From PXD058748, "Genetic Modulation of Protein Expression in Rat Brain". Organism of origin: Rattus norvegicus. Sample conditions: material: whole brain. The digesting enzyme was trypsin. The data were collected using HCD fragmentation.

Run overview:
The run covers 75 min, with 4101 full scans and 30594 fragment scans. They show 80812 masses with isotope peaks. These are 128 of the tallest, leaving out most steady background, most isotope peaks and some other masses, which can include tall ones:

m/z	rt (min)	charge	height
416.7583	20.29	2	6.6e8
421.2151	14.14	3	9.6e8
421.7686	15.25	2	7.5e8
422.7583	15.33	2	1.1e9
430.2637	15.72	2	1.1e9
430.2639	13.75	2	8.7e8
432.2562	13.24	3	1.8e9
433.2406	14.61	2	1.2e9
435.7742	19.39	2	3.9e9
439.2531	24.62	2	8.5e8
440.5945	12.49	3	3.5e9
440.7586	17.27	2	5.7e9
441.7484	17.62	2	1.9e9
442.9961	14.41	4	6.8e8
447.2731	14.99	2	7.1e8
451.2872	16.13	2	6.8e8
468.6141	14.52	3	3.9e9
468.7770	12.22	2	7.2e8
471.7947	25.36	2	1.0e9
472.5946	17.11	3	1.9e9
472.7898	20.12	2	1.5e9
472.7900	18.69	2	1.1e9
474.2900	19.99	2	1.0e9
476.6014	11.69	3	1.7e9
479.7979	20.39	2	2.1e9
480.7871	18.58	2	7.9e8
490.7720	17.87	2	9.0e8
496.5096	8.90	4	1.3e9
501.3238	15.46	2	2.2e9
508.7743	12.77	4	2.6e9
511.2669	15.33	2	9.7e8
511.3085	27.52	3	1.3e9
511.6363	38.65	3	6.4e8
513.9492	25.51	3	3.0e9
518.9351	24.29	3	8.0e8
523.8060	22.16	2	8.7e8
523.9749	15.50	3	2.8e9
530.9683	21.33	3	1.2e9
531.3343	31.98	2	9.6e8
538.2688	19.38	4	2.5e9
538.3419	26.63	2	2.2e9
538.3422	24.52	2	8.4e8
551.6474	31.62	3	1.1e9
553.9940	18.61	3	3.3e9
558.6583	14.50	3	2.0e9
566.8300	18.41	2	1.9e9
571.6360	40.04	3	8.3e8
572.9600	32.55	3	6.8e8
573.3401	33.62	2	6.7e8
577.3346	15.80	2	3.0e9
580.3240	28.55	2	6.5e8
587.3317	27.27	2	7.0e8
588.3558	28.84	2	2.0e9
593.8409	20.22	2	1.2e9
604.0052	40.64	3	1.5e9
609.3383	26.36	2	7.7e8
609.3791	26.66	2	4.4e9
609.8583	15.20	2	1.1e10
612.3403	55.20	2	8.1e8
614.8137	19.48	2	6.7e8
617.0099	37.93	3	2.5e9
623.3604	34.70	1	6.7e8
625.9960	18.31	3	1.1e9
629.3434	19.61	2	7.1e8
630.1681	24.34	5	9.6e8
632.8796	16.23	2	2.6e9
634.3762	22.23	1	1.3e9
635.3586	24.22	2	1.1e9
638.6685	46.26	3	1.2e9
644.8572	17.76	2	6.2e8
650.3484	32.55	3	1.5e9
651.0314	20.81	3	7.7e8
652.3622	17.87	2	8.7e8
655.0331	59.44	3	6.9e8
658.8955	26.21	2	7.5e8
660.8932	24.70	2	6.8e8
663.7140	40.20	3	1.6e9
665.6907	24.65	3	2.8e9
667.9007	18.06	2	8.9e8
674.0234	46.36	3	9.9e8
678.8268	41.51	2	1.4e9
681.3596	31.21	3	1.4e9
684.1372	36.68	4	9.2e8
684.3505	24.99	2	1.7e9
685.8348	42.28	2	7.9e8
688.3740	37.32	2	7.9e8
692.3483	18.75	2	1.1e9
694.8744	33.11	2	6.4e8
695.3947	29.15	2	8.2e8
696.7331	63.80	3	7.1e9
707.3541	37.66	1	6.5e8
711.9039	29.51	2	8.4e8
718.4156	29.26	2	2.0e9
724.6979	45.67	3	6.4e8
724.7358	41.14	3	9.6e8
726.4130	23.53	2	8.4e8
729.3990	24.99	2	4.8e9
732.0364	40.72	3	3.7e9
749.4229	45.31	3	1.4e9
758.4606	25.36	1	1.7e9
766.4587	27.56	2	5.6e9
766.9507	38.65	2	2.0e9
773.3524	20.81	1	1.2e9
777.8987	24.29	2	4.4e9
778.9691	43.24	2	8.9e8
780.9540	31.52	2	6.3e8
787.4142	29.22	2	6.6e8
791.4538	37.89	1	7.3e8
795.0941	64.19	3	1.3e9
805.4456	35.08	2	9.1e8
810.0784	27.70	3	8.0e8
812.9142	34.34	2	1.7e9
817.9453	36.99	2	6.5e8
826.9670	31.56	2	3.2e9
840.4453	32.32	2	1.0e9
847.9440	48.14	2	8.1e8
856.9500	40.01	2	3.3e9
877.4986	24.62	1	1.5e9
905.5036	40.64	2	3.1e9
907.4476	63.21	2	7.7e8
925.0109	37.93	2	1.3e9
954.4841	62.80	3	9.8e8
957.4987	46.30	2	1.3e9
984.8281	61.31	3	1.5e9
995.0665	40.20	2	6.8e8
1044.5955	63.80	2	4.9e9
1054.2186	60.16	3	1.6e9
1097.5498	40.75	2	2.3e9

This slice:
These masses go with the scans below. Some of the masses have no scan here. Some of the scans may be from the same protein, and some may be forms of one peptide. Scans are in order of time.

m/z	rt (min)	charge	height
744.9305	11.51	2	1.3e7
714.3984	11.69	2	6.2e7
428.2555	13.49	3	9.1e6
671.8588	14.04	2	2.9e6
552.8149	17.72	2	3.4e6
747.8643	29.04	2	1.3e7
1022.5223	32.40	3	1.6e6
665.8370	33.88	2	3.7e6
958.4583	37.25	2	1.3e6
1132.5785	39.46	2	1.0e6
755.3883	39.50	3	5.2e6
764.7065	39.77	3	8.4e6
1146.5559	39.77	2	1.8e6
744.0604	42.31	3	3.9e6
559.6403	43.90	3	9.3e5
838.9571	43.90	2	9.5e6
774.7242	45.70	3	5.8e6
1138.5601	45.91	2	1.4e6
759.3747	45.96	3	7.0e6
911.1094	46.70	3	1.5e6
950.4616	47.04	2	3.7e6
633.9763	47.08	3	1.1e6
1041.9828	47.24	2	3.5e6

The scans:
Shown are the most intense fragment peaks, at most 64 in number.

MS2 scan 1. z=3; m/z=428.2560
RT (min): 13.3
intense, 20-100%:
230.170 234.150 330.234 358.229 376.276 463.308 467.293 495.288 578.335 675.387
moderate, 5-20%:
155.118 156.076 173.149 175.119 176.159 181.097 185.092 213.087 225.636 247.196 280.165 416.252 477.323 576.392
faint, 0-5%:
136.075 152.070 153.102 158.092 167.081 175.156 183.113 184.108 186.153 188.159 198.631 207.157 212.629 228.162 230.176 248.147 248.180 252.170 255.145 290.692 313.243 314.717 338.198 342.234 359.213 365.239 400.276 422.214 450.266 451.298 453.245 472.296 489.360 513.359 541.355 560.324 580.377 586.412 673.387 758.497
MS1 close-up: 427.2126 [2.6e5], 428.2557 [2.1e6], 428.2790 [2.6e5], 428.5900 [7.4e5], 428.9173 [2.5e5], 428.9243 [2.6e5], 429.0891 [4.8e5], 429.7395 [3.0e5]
Annotated peaks: b1+ at 358.23, b2+ at 495.29, cleaved tag at 230.17, y2+ at 463.31, a2+ at 467.29, y3+ at 578.34, a1+ at 330.23, y1+ at 376.28, y4+ at 675.39, internal-PD-CO at 185.09, internal-PD at 213.09, b2++ at 248.15, a3+ at 580.38, y3-H2O+ at 560.32, y4++ at 338.20
Plausible peptides:
* [+229.1629]-QHIPDSK[+229.1629], near certain

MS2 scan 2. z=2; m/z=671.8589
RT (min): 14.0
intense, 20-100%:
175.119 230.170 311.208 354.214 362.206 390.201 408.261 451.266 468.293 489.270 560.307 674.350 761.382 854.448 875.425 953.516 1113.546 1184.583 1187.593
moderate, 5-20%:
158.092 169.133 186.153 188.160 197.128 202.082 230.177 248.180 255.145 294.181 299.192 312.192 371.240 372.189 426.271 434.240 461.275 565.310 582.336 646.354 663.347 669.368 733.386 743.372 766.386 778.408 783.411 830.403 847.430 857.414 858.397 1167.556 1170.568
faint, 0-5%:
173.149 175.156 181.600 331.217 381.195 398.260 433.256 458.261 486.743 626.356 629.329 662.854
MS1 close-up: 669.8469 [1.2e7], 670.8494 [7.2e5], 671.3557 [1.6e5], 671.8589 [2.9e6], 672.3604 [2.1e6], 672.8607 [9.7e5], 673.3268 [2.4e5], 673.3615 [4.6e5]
Annotated peaks: y4-NH3+ at 451.27, y4+ at 468.29, b6+ at 875.43, b1+ at 390.20, cleaved tag at 230.17, y1+ at 175.12, b4+ at 674.35, b5+ at 761.38, a1+ at 362.21, b3+ at 560.31, y9+ at 953.52, b2+ at 489.27, y8+ at 854.45, y3-NH3+ at 354.21, a6+ at 847.43, a2+ at 461.28, y5-NH3+ at 565.31, y7+ at 783.41, b5-H2O+ at 743.37, internal-PPV at 294.18, internal-PV-CO at 169.13, a5+ at 733.39, internal-VANS at 372.19, y6+ at 669.37, b6-H2O+ at 857.41, b6-NH3+ at 858.40, y5+ at 582.34, internal-PV at 197.13, y3+ at 371.24, precursor-NH3++ at 663.35, y1-NH3+ at 158.09, internal-NS at 202.08, y7-NH3+ at 766.39, a4+ at 646.35, precursor-H2O++ at 662.85
Plausible peptides:
* [+229.1629]-C[+57.0215]VANSNPPVR, near certain

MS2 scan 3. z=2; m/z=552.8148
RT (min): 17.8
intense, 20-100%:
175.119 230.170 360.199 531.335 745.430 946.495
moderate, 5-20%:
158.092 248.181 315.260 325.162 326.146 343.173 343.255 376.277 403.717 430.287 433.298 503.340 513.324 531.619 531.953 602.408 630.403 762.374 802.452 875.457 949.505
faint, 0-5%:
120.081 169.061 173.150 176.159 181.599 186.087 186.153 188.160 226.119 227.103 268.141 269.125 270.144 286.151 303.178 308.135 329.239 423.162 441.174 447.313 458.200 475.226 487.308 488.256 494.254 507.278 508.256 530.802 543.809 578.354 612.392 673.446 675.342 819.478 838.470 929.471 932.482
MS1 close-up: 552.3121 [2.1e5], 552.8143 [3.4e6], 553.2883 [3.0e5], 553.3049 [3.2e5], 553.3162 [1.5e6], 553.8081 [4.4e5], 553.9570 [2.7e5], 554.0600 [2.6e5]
Annotated peaks: y3+ at 360.20, cleaved tag at 230.17, b5+ at 745.43, y1+ at 175.12, b3+ at 531.34, b1+ at 343.26, y7+ at 762.37, b4+ at 630.40, a1+ at 315.26, b2+ at 430.29, b6+ at 802.45, y1-NH3+ at 158.09, a4+ at 602.41, b3-H2O+ at 513.32, a3+ at 503.34, y3-NH3+ at 343.17, y6+ at 675.34, internal-GQ at 186.09, y4-NH3+ at 458.20, y2-NH3+ at 286.15, precursor-H2O++ at 543.81, b4-H2O+ at 612.39, y4+ at 475.23, y2+ at 303.18
Plausible peptides:
* [+229.1629]-LSTVDGQR, near certain

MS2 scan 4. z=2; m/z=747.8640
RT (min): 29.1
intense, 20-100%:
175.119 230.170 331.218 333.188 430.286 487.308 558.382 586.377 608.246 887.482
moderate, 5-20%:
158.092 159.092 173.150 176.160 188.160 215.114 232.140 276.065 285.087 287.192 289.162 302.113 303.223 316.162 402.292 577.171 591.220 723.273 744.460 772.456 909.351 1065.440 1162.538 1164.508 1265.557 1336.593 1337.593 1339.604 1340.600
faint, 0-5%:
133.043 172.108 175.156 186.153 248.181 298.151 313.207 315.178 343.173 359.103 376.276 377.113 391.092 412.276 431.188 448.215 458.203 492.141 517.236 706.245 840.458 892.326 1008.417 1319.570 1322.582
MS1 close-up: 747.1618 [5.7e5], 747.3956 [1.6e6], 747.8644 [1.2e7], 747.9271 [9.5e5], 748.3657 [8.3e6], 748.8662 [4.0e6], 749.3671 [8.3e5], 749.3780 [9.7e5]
Annotated peaks: y3+ at 333.19, cleaved tag at 230.17, y5+ at 608.25, b3+ at 487.31, b1+ at 331.22, b4+ at 586.38, y1+ at 175.12, b6+ at 887.48, a4+ at 558.38, b2+ at 430.29, y1-NH3+ at 158.09, a1+ at 303.22, W immonium at 159.09, y9+ at 1065.44, y10+ at 1164.51, b8+ at 1162.54, y3-NH3+ at 316.16, a2+ at 402.29, internal-DC[+57.0215] at 276.07, y7+ at 909.35, y2-NH3+ at 215.11, internal-WD at 302.11, b5+ at 772.46, y2+ at 232.14, y6+ at 723.27, y5-NH3+ at 591.22, internal-WDC[+57.0215]D at 577.17, a5+ at 744.46, internal-C[+57.0215]DT at 377.11, y4+ at 448.22, y8+ at 1008.42, internal-DC[+57.0215]D at 391.09, y4-NH3+ at 431.19, y3-H2O+ at 315.18, C(cam) immonium at 133.04, y6-NH3+ at 706.25, internal-GVWD at 458.20, b2-H2O+ at 412.28, y7-NH3+ at 892.33, internal-C[+57.0215]DT-H2O at 359.10, internal-DC[+57.0215]DT at 492.14
Plausible peptides:
* [+229.1629]-TVGVWDC[+57.0215]DTGR, near certain

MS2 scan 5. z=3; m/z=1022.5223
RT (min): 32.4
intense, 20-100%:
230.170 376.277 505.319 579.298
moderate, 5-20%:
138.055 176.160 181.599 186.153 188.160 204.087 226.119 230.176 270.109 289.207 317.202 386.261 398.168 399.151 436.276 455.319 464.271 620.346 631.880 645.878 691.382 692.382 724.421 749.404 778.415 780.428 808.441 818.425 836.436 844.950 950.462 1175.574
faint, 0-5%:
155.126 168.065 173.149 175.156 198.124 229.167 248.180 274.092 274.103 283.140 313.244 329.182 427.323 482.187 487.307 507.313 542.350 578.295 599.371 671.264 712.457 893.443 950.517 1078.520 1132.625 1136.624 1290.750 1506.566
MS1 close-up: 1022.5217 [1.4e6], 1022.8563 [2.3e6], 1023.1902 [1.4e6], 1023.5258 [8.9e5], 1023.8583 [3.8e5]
Annotated peaks: cleaved tag at 230.17, b3+ at 579.30, y2+ at 505.32, y1+ at 376.28, y5+ at 778.42, b6+ at 836.44, y9+ at 1175.57, b1+ at 317.20, b5+ at 749.40, b11++ at 780.43, a6+ at 808.44, b4+ at 692.38, b8++ at 645.88, y3+ at 620.35, b2+ at 464.27, internal-PQ at 226.12, b6-H2O+ at 818.43, y7+ at 950.46, a1+ at 289.21, internal-PK[+229.1629]PGD at 724.42, internal-PGD at 270.11, internal-PK[+229.1629] at 455.32, y4+ at 691.38, a2+ at 436.28, internal-PGDE at 399.15, internal-PQGD at 398.17, b12++ at 844.95, internal-GSPK[+229.1629] at 599.37, y6+ at 893.44, y2-H2O+ at 487.31, internal-PK[+229.1629]-CO at 427.32, b8+ at 1290.75, internal-SPK[+229.1629] at 542.35, internal-PQ-CO at 198.12, y8+ at 1078.52, internal-PQG at 283.14, internal-DSA at 274.10
Plausible peptides:
* [+229.1629]-SFDLGSPK[+229.1629]PGDETTPQGDSADEK[+229.1629], near certain

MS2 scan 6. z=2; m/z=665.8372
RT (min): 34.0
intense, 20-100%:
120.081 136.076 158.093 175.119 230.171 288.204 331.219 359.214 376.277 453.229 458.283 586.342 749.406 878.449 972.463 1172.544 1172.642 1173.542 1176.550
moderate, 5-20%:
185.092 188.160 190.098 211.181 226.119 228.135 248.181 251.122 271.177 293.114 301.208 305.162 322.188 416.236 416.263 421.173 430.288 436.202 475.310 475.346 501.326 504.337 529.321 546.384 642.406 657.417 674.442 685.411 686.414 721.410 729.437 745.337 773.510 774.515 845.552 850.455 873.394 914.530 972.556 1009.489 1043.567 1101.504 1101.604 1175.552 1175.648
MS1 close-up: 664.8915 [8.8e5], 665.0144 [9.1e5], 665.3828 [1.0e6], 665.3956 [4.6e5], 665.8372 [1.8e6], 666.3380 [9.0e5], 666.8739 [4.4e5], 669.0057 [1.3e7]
Annotated peaks: cleaved tag at 230.17, y1+ at 175.12, b3+ at 586.34, b5+ at 878.45, b1+ at 359.21, F immonium at 120.08, b4+ at 749.41, y7+ at 972.46, b2+ at 458.28, a1+ at 331.22, Y immonium at 136.08, y1-NH3+ at 158.09, y3+ at 453.23, y2-NH3+ at 305.16, a5+ at 850.46, b6+ at 1009.49, y2+ at 322.19, y6+ at 873.39, internal-YE at 293.11, y3-NH3+ at 436.20, a4+ at 721.41, y5+ at 745.34, internal-VQ at 228.14, a2+ at 430.29, internal-QYE at 421.17
Plausible peptides:
* [+229.1629]-EVQYEMFR, near certain

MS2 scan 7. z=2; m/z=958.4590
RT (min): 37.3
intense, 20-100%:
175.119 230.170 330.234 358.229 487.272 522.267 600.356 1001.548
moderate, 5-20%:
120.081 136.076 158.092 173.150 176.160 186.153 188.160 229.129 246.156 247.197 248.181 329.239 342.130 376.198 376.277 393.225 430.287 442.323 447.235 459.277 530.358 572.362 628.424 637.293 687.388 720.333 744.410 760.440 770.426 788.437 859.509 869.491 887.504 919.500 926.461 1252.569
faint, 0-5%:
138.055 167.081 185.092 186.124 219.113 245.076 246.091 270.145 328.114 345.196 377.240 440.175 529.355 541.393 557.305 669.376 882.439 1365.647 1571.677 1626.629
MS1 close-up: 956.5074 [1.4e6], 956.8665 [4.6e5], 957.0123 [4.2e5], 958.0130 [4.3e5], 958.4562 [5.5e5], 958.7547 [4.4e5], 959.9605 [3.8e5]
Annotated peaks: cleaved tag at 230.17, y4+ at 522.27, b2+ at 487.27, y1+ at 175.12, b1+ at 358.23, a1+ at 330.23, b7+ at 1001.55, b3+ at 600.36, b4+ at 687.39, b5-H2O+ at 770.43, b5+ at 788.44, F immonium at 120.08, a2+ at 459.28, y3+ at 393.23, b6+ at 887.50, y2-NH3+ at 229.13, y1-NH3+ at 158.09, y5+ at 637.29, y11-CH4SO+ at 1252.57, y3-NH3+ at 376.20, a5+ at 760.44, precursor-CH4SO++ at 926.46, y2+ at 246.16, a3+ at 572.36, a6+ at 859.51, b6-H2O+ at 869.49, internal-DE at 245.08, y12-CH4SO+ at 1365.65, b4-H2O+ at 669.38, internal-FA at 219.11
Plausible peptides:
* [+229.1629]-QELSTVNM[+15.9949]MDEFAR, likely
* [+229.1629]-QELSTVNMM[+15.9949]DEFAR, long shot

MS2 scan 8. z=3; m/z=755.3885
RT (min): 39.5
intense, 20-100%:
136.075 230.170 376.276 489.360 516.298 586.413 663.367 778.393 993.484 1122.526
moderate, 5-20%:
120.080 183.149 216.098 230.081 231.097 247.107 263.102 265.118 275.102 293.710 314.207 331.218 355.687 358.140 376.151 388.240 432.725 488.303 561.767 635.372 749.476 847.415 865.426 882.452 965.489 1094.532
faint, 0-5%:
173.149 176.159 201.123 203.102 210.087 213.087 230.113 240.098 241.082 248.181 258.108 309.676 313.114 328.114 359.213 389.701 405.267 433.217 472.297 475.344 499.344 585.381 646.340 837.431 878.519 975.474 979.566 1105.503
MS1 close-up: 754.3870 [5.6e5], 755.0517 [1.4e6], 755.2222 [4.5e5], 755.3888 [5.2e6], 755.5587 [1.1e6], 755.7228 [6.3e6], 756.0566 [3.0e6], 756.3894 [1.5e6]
Annotated peaks: y3+ at 586.41, y1+ at 376.28, b5+ at 778.39, b3+ at 516.30, Y immonium at 136.08, cleaved tag at 230.17, y2+ at 489.36, b8+ at 1122.53, b7+ at 993.48, b4+ at 663.37, y4+ at 749.48, b6+ at 865.43, internal-YT-H2O at 247.11, F immonium at 120.08, y3++ at 293.71, a7+ at 965.49, a8+ at 1094.53, a3+ at 488.30, b1+ at 331.22, a4+ at 635.37, internal-YT at 265.12, b6-H2O+ at 847.42, b2+ at 388.24, internal-FD at 263.10, internal-TE at 231.10, internal-SQ at 216.10, b7-H2O+ at 975.47, internal-QE at 258.11, a6+ at 837.43, y6+ at 979.57, internal-QE-CO at 230.11, y5+ at 878.52, b4-NH3+ at 646.34, internal-TE-CO at 203.10, internal-TE-H2O at 213.09, internal-QE-H2O at 240.10, b8-NH3+ at 1105.50
Plausible peptides:
* [+229.1629]-TGQFDSQEYTEYPLK[+229.1629], near certain

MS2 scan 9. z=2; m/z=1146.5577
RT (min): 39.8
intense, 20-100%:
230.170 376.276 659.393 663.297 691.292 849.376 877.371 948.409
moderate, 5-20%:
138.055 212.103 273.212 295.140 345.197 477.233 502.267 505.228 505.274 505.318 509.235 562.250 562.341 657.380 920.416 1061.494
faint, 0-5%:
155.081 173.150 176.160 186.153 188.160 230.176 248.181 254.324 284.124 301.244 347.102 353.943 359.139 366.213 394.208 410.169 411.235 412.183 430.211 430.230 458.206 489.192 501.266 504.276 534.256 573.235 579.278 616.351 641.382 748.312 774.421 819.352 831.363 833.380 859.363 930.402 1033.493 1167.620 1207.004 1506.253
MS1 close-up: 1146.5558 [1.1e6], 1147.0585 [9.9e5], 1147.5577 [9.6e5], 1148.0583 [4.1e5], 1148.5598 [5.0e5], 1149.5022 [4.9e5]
Annotated peaks: y4+ at 659.39, b4+ at 691.29, cleaved tag at 230.17, b5+ at 877.37, b6+ at 948.41, a4+ at 663.30, a5+ at 849.38, y1+ at 376.28, b1+ at 345.20, b3+ at 562.25, y3+ at 562.34, a6+ at 920.42, b2+ at 505.23, a2+ at 477.23, b7+ at 1061.49, internal-PGG at 212.10, y2+ at 505.32, y10-CH4SO+ at 1167.62, a7+ at 1033.49, internal-PG at 155.08, internal-PGGM[+15.9949] at 359.14, y4-H2O+ at 641.38, internal-PGGM[+15.9949]V at 458.21, internal-C[+57.0215]GE at 347.10, b5-H2O+ at 859.36, a3+ at 534.26, internal-PGE at 284.12, y5+ at 774.42, internal-PGGM[+15.9949]VD at 573.24, b6-H2O+ at 930.40
Plausible peptides:
* [+229.1629]-DC[+57.0215]GEWAIPGGM[+15.9949]VDPGEK[+229.1629], near certain

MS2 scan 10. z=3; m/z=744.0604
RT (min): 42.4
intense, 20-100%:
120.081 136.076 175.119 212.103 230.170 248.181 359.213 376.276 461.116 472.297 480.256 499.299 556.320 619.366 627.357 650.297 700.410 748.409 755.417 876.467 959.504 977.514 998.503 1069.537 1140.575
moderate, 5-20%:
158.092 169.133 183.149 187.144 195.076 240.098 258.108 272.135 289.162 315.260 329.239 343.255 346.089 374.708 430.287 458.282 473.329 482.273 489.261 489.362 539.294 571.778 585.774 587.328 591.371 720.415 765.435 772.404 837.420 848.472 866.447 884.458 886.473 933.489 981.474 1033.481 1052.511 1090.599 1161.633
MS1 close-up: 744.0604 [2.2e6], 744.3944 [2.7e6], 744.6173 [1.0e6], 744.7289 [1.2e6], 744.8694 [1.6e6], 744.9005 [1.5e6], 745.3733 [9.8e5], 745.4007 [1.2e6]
Annotated peaks: b4+ at 748.41, cleaved tag at 230.17, b3+ at 619.37, b5+ at 876.47, b2+ at 472.30, y5+ at 556.32, b6-H2O+ at 959.50, b6+ at 977.51, y6+ at 627.36, y1+ at 175.12, y4+ at 499.30, y11+ at 1140.58, y10+ at 1069.54, y7+ at 755.42, y9+ at 998.50, F immonium at 120.08, y2-NH3+ at 272.14, y2+ at 289.16, y8+ at 884.46, a3+ at 591.37, b1+ at 343.26, a4+ at 720.42, y1-NH3+ at 158.09, internal-EQ-H2O at 240.10, y5-NH3+ at 539.29, y4-NH3+ at 482.27, b8+ at 1161.63, y10-NH3+ at 1052.51, a5+ at 848.47, internal-EQ at 258.11, b7+ at 1090.60, a1+ at 315.26, y8-H2O+ at 866.45, y9-NH3+ at 981.47
Plausible peptides:
* [+229.1629]-IEFEQTLAANEQAGPINR, near certain

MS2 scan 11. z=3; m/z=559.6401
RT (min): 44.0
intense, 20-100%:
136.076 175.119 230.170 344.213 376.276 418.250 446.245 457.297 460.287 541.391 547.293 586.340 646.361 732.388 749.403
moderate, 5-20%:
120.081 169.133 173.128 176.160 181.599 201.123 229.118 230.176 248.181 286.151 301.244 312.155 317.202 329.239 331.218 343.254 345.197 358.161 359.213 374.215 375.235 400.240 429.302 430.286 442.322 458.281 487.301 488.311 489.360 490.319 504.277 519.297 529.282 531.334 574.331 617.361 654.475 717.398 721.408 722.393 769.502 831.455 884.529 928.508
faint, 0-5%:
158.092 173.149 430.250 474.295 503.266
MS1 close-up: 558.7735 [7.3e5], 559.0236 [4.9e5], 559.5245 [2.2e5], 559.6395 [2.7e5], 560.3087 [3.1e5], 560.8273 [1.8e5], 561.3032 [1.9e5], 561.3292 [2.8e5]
Annotated peaks: cleaved tag at 230.17, b3+ at 586.34, Y immonium at 136.08, y6+ at 732.39, b4+ at 749.40, y1+ at 175.12, b1+ at 344.21, b2+ at 457.30, y5+ at 617.36, y7+ at 831.46, y8+ at 928.51, y3+ at 375.24, a2+ at 429.30, a4+ at 721.41, internal-DLE at 358.16, y4+ at 504.28, internal-PVD at 312.16, y1-NH3+ at 158.09
Plausible peptides:
* [+229.1629]-NIEYPVDLEISR, near certain

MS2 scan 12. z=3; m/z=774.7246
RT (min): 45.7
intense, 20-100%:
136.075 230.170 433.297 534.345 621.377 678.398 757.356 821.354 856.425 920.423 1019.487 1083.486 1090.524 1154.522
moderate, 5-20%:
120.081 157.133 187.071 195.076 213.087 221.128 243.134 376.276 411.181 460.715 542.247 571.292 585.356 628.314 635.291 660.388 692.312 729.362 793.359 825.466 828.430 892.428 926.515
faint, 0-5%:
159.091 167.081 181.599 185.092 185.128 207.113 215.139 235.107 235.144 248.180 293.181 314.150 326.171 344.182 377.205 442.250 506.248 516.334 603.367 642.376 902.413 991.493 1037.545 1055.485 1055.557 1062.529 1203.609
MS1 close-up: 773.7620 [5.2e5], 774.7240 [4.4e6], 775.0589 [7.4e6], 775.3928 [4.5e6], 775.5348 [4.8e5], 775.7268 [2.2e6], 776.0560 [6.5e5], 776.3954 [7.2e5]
Annotated peaks: b6+ at 920.42, b5+ at 821.35, Y immonium at 136.08, y5+ at 678.40, y2+ at 433.30, b5-CH4SO+ at 757.36, cleaved tag at 230.17, b6-CH4SO+ at 856.43, b8+ at 1154.52, b7-CH4SO+ at 1019.49, y4+ at 621.38, y3+ at 534.35, b8-CH4SO+ at 1090.52, b7+ at 1083.49, F immonium at 120.08, y6+ at 825.47, y1+ at 376.28, y7+ at 926.52, b3+ at 635.29, b4+ at 692.31, internal-AI-CO at 157.13, y5-H2O+ at 660.39, a6+ at 892.43, b3-CH4SO+ at 571.29, internal-IE at 243.13, b4-CH4SO+ at 628.31, a5+ at 793.36, internal-EG at 187.07, b2+ at 506.25, internal-IET-H2O at 326.17, internal-YA-CO at 207.11, y8+ at 1055.56, internal-IE-CO at 215.14, b2-CH4SO+ at 442.25, internal-YA at 235.11, y3-H2O+ at 516.33, b9-CH4SO+ at 1203.61, b1+ at 377.21, y8-H2O+ at 1037.55, internal-AI at 185.13, b6-H2O+ at 902.41, internal-IET at 344.18, y4-H2O+ at 603.37, a7+ at 1055.49
Plausible peptides:
* [+229.1629]-M[+15.9949]EEGEVYAIETFGSTGK[+229.1629], near certain

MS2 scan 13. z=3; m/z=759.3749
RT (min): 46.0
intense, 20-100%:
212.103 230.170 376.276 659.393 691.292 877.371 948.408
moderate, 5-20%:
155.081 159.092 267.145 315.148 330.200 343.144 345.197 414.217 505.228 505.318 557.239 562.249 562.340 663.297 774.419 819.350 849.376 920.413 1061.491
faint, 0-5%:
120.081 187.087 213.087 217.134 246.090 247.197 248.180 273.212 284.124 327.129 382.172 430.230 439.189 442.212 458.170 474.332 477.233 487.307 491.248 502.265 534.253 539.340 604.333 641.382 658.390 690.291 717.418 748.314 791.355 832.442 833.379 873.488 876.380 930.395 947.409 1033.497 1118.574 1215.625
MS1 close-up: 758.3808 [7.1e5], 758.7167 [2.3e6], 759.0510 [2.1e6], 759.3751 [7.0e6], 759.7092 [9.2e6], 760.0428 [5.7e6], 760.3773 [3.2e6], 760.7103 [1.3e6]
Compared with scan 9, the neutral mass is about 16.00 Da lighter. Recurring here: scan 9's b5+, b6+, b7+, y1+, y2+, y3+, y4+ and y5+.
Annotated peaks: y4+ at 659.39, b4+ at 691.29, b6+ at 948.41, b5+ at 877.37, internal-PGG at 212.10, cleaved tag at 230.17, y1+ at 376.28, a5+ at 849.38, W immonium at 159.09, y3+ at 562.34, a4+ at 663.30, internal-PGGM at 343.14, a6+ at 920.41, b7+ at 1061.49, y5+ at 774.42, internal-PG at 155.08, y4++ at 330.20, internal-PGGMVD at 557.24, b3+ at 562.25, y2+ at 505.32, b2+ at 505.23, b1+ at 345.20, internal-PGGMV at 442.21, y10+ at 1215.63, a7+ at 1033.50, y6+ at 873.49, y4-H2O+ at 641.38, a2+ at 477.23, y9+ at 1118.57, internal-GGM at 246.09, a3+ at 534.25, b6-H2O+ at 930.40, internal-PGE at 284.12, y2-H2O+ at 487.31, internal-DP at 213.09
Plausible peptides:
* [+229.1629]-DC[+57.0215]GEWAIPGGMVDPGEK[+229.1629], near certain

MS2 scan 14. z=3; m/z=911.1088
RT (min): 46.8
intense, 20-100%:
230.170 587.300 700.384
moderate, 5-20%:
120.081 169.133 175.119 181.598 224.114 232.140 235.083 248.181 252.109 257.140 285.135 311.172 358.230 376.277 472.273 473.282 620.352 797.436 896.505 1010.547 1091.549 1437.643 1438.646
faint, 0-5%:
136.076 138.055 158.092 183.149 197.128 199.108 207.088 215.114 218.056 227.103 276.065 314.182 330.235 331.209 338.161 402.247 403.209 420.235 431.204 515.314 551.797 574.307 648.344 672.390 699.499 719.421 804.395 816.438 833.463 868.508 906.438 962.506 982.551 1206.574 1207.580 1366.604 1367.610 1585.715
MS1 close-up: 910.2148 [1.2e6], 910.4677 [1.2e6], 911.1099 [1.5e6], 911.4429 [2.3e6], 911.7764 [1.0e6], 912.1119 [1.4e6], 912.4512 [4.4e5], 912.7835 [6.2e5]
Annotated peaks: b3+ at 587.30, b4+ at 700.38, cleaved tag at 230.17, b7+ at 1010.55, y1+ at 175.12, F immonium at 120.08, b6+ at 896.51, internal-PVN at 311.17, y13+ M+1 at 1438.65, b1+ at 358.23, internal-PV-CO at 169.13, y10+ at 1091.55, y13+ at 1437.64, internal-NH at 252.11, y6+ at 620.35, b5+ at 797.44, b2+ at 472.27, y2+ at 232.14, y5+ at 473.28, internal-HF at 285.14, internal-NH-CO at 224.11, internal-HF-CO at 257.14, internal-PV at 197.13, y12+ M+1 at 1367.61, y9+ at 962.51, y8+ at 833.46, a6+ at 868.51, y4+ at 402.25, y1-NH3+ at 158.09, y12+ at 1366.60, b8++ at 574.31, y11+ M+1 at 1207.58, a4+ at 672.39, y11+ at 1206.57, a1+ at 330.24, internal-C[+57.0215]D at 276.07, y3+ at 331.21, a7+ at 982.55, y2-NH3+ at 215.11, y3-NH3+ at 314.18, y7+ at 719.42, y8-NH3+ at 816.44
Plausible peptides:
* [+229.1629]-QNDIPVNHFAC[+57.0215]DEENVFAAVGR, near certain

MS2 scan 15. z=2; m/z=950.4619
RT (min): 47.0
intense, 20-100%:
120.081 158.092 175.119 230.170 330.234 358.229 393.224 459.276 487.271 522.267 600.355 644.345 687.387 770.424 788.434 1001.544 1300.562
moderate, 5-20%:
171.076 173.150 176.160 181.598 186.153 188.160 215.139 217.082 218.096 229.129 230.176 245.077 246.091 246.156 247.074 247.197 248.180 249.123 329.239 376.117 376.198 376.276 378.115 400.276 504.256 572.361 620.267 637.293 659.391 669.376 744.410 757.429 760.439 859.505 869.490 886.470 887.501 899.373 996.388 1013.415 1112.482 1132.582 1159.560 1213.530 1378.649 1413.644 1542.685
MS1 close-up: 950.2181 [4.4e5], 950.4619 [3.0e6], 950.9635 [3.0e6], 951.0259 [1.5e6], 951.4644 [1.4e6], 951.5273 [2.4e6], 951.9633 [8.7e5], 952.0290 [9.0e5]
Annotated peaks: cleaved tag at 230.17, y4+ at 522.27, b2+ at 487.27, y1+ at 175.12, b1+ at 358.23, b7+ at 1001.54, b3+ at 600.36, a1+ at 330.23, b5+ at 788.43, a2+ at 459.28, b4+ at 687.39, y3+ at 393.22, b5-H2O+ at 770.42, y11+ at 1300.56, F immonium at 120.08, y1-NH3+ at 158.09, y2-NH3+ at 229.13, b6+ at 887.50, a3+ at 572.36, y5+ at 637.29, y12+ at 1413.64, y3-NH3+ at 376.20, y8-NH3+ at 996.39, y9+ at 1112.48, y8+ at 1013.42, y10+ at 1213.53, internal-DE at 245.08, y13+ at 1542.69, y4-H2O+ at 504.26, y7+ at 899.37, b6-H2O+ at 869.49, a5+ at 760.44, b4-H2O+ at 669.38, y5-NH3+ at 620.27, internal-MDE at 376.12, y2+ at 246.16, internal-MMD at 378.12, a4+ at 659.39, b8+ at 1132.58, internal-DE-CO at 217.08, internal-NM at 246.09, internal-MD at 247.07, a6+ at 859.51, b10+ at 1378.65, internal-NM-CO at 218.10
Plausible peptides:
* [+229.1629]-QELSTVNMMDEFAR, near certain

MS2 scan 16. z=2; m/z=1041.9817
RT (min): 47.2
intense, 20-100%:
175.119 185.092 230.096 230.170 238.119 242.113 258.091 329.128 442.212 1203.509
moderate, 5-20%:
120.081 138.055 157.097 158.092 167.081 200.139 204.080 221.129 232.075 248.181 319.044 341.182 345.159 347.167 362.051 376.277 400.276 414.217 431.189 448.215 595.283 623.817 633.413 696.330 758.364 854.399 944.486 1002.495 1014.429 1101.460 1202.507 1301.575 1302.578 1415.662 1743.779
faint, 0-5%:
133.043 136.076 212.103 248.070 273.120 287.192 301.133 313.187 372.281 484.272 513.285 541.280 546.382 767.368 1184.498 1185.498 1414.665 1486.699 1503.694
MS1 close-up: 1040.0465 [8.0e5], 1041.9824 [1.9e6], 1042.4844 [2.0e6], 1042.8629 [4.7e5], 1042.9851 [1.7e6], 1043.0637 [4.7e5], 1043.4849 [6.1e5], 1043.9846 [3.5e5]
Annotated peaks: internal-PC[+57.0215]A at 329.13, b3+ at 242.11, b2+ at 185.09, y1+ at 175.12, internal-PC[+57.0215]AL at 442.21, y11+ M+1 at 1203.51, y11+ at 1202.51, a2+ at 157.10, y4+ at 448.22, y10+ at 1101.46, b2-H2O+ at 167.08, y12+ at 1301.58, internal-C[+57.0215]AL at 345.16, y3+ at 347.17, y1-NH3+ at 158.09, y8+ at 854.40, y9+ at 1014.43, y4-NH3+ at 431.19, y5+ at 595.28, b4+ at 341.18, y6+ at 696.33, F immonium at 120.08, C(cam) immonium at 133.04, internal-PC[+57.0215]ALV at 541.28, y2-NH3+ at 273.12, a4+ at 313.19, y11-H2O+ M+1 at 1185.50, y11-H2O+ at 1184.50, y13+ at 1414.67, y7+ at 767.37
Plausible peptides:
* [+42.0106]-AAGVPC[+57.0215]ALVTSC[+57.0215]SATFTGDR, near certain

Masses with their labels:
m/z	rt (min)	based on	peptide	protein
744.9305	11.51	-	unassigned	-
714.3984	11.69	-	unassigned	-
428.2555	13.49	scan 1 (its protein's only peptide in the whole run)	[+229.1629]-QHIPDSK[+229.1629]	Abca8a (rests on one peptide)
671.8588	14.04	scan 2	[+229.1629]-C[+57.0215]VANSNPPVR	Mdga2
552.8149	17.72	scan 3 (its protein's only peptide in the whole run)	[+229.1629]-LSTVDGQR	Msh2 (rests on one peptide)
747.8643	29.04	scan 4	[+229.1629]-TVGVWDC[+57.0215]DTGR	Wdr41
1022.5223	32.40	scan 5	[+229.1629]-SFDLGSPK[+229.1629]PGDETTPQGDSADEK[+229.1629]	Kalrn
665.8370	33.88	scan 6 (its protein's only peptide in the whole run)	[+229.1629]-EVQYEMFR	Tenm2 (rests on one peptide)
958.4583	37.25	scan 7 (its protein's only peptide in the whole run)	[+229.1629]-QELSTVNM[+15.9949]MDEFAR (site uncertain)	Get1 (rests on one peptide)
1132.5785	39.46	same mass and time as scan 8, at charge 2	[+229.1629]-TGQFDSQEYTEYPLK[+229.1629]	Mdga2
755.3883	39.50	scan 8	[+229.1629]-TGQFDSQEYTEYPLK[+229.1629]	Mdga2
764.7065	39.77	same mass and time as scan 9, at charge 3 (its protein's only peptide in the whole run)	[+229.1629]-DC[+57.0215]GEWAIPGGM[+15.9949]VDPGEK[+229.1629]	Nudt9 (rests on one peptide)
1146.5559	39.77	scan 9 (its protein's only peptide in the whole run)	[+229.1629]-DC[+57.0215]GEWAIPGGM[+15.9949]VDPGEK[+229.1629]	Nudt9 (rests on one peptide)
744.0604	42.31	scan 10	[+229.1629]-IEFEQTLAANEQAGPINR	a variant or close relative of Rnf40
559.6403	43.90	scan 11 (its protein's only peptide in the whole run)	[+229.1629]-NIEYPVDLEISR	Usp10 (rests on one peptide)
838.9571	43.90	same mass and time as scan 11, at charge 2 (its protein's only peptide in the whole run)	[+229.1629]-NIEYPVDLEISR	Usp10 (rests on one peptide)
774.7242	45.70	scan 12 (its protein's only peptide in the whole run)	[+229.1629]-M[+15.9949]EEGEVYAIETFGSTGK[+229.1629]	Metap2 (rests on one peptide)
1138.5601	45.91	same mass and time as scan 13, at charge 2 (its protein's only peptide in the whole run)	[+229.1629]-DC[+57.0215]GEWAIPGGMVDPGEK[+229.1629]	Nudt9 (rests on one peptide)
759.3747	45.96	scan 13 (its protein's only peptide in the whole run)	[+229.1629]-DC[+57.0215]GEWAIPGGMVDPGEK[+229.1629]	Nudt9 (rests on one peptide)
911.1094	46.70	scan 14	[+229.1629]-QNDIPVNHFAC[+57.0215]DEENVFAAVGR	Wdr41
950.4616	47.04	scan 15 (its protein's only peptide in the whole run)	[+229.1629]-QELSTVNMMDEFAR	Get1 (rests on one peptide)
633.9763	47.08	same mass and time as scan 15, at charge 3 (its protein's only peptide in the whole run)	[+229.1629]-QELSTVNMMDEFAR	Get1 (rests on one peptide)
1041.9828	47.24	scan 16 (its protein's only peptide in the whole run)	[+42.0106]-AAGVPC[+57.0215]ALVTSC[+57.0215]SATFTGDR	Aagab (rests on one peptide)

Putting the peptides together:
- Scans 2 and 8: 2 peptides of MAM domain-containing glycosylphosphatidylinositol anchor protein 2 (Mdga2, P60756). These scans cover residues 159-168 and 585-599 of its 949 residues.
- Scans 4 and 14: 2 peptides of WD repeat-containing protein 41 (Wdr41, B2RYI7). These scans cover residues 114-124 and 281-302 of its 460 residues.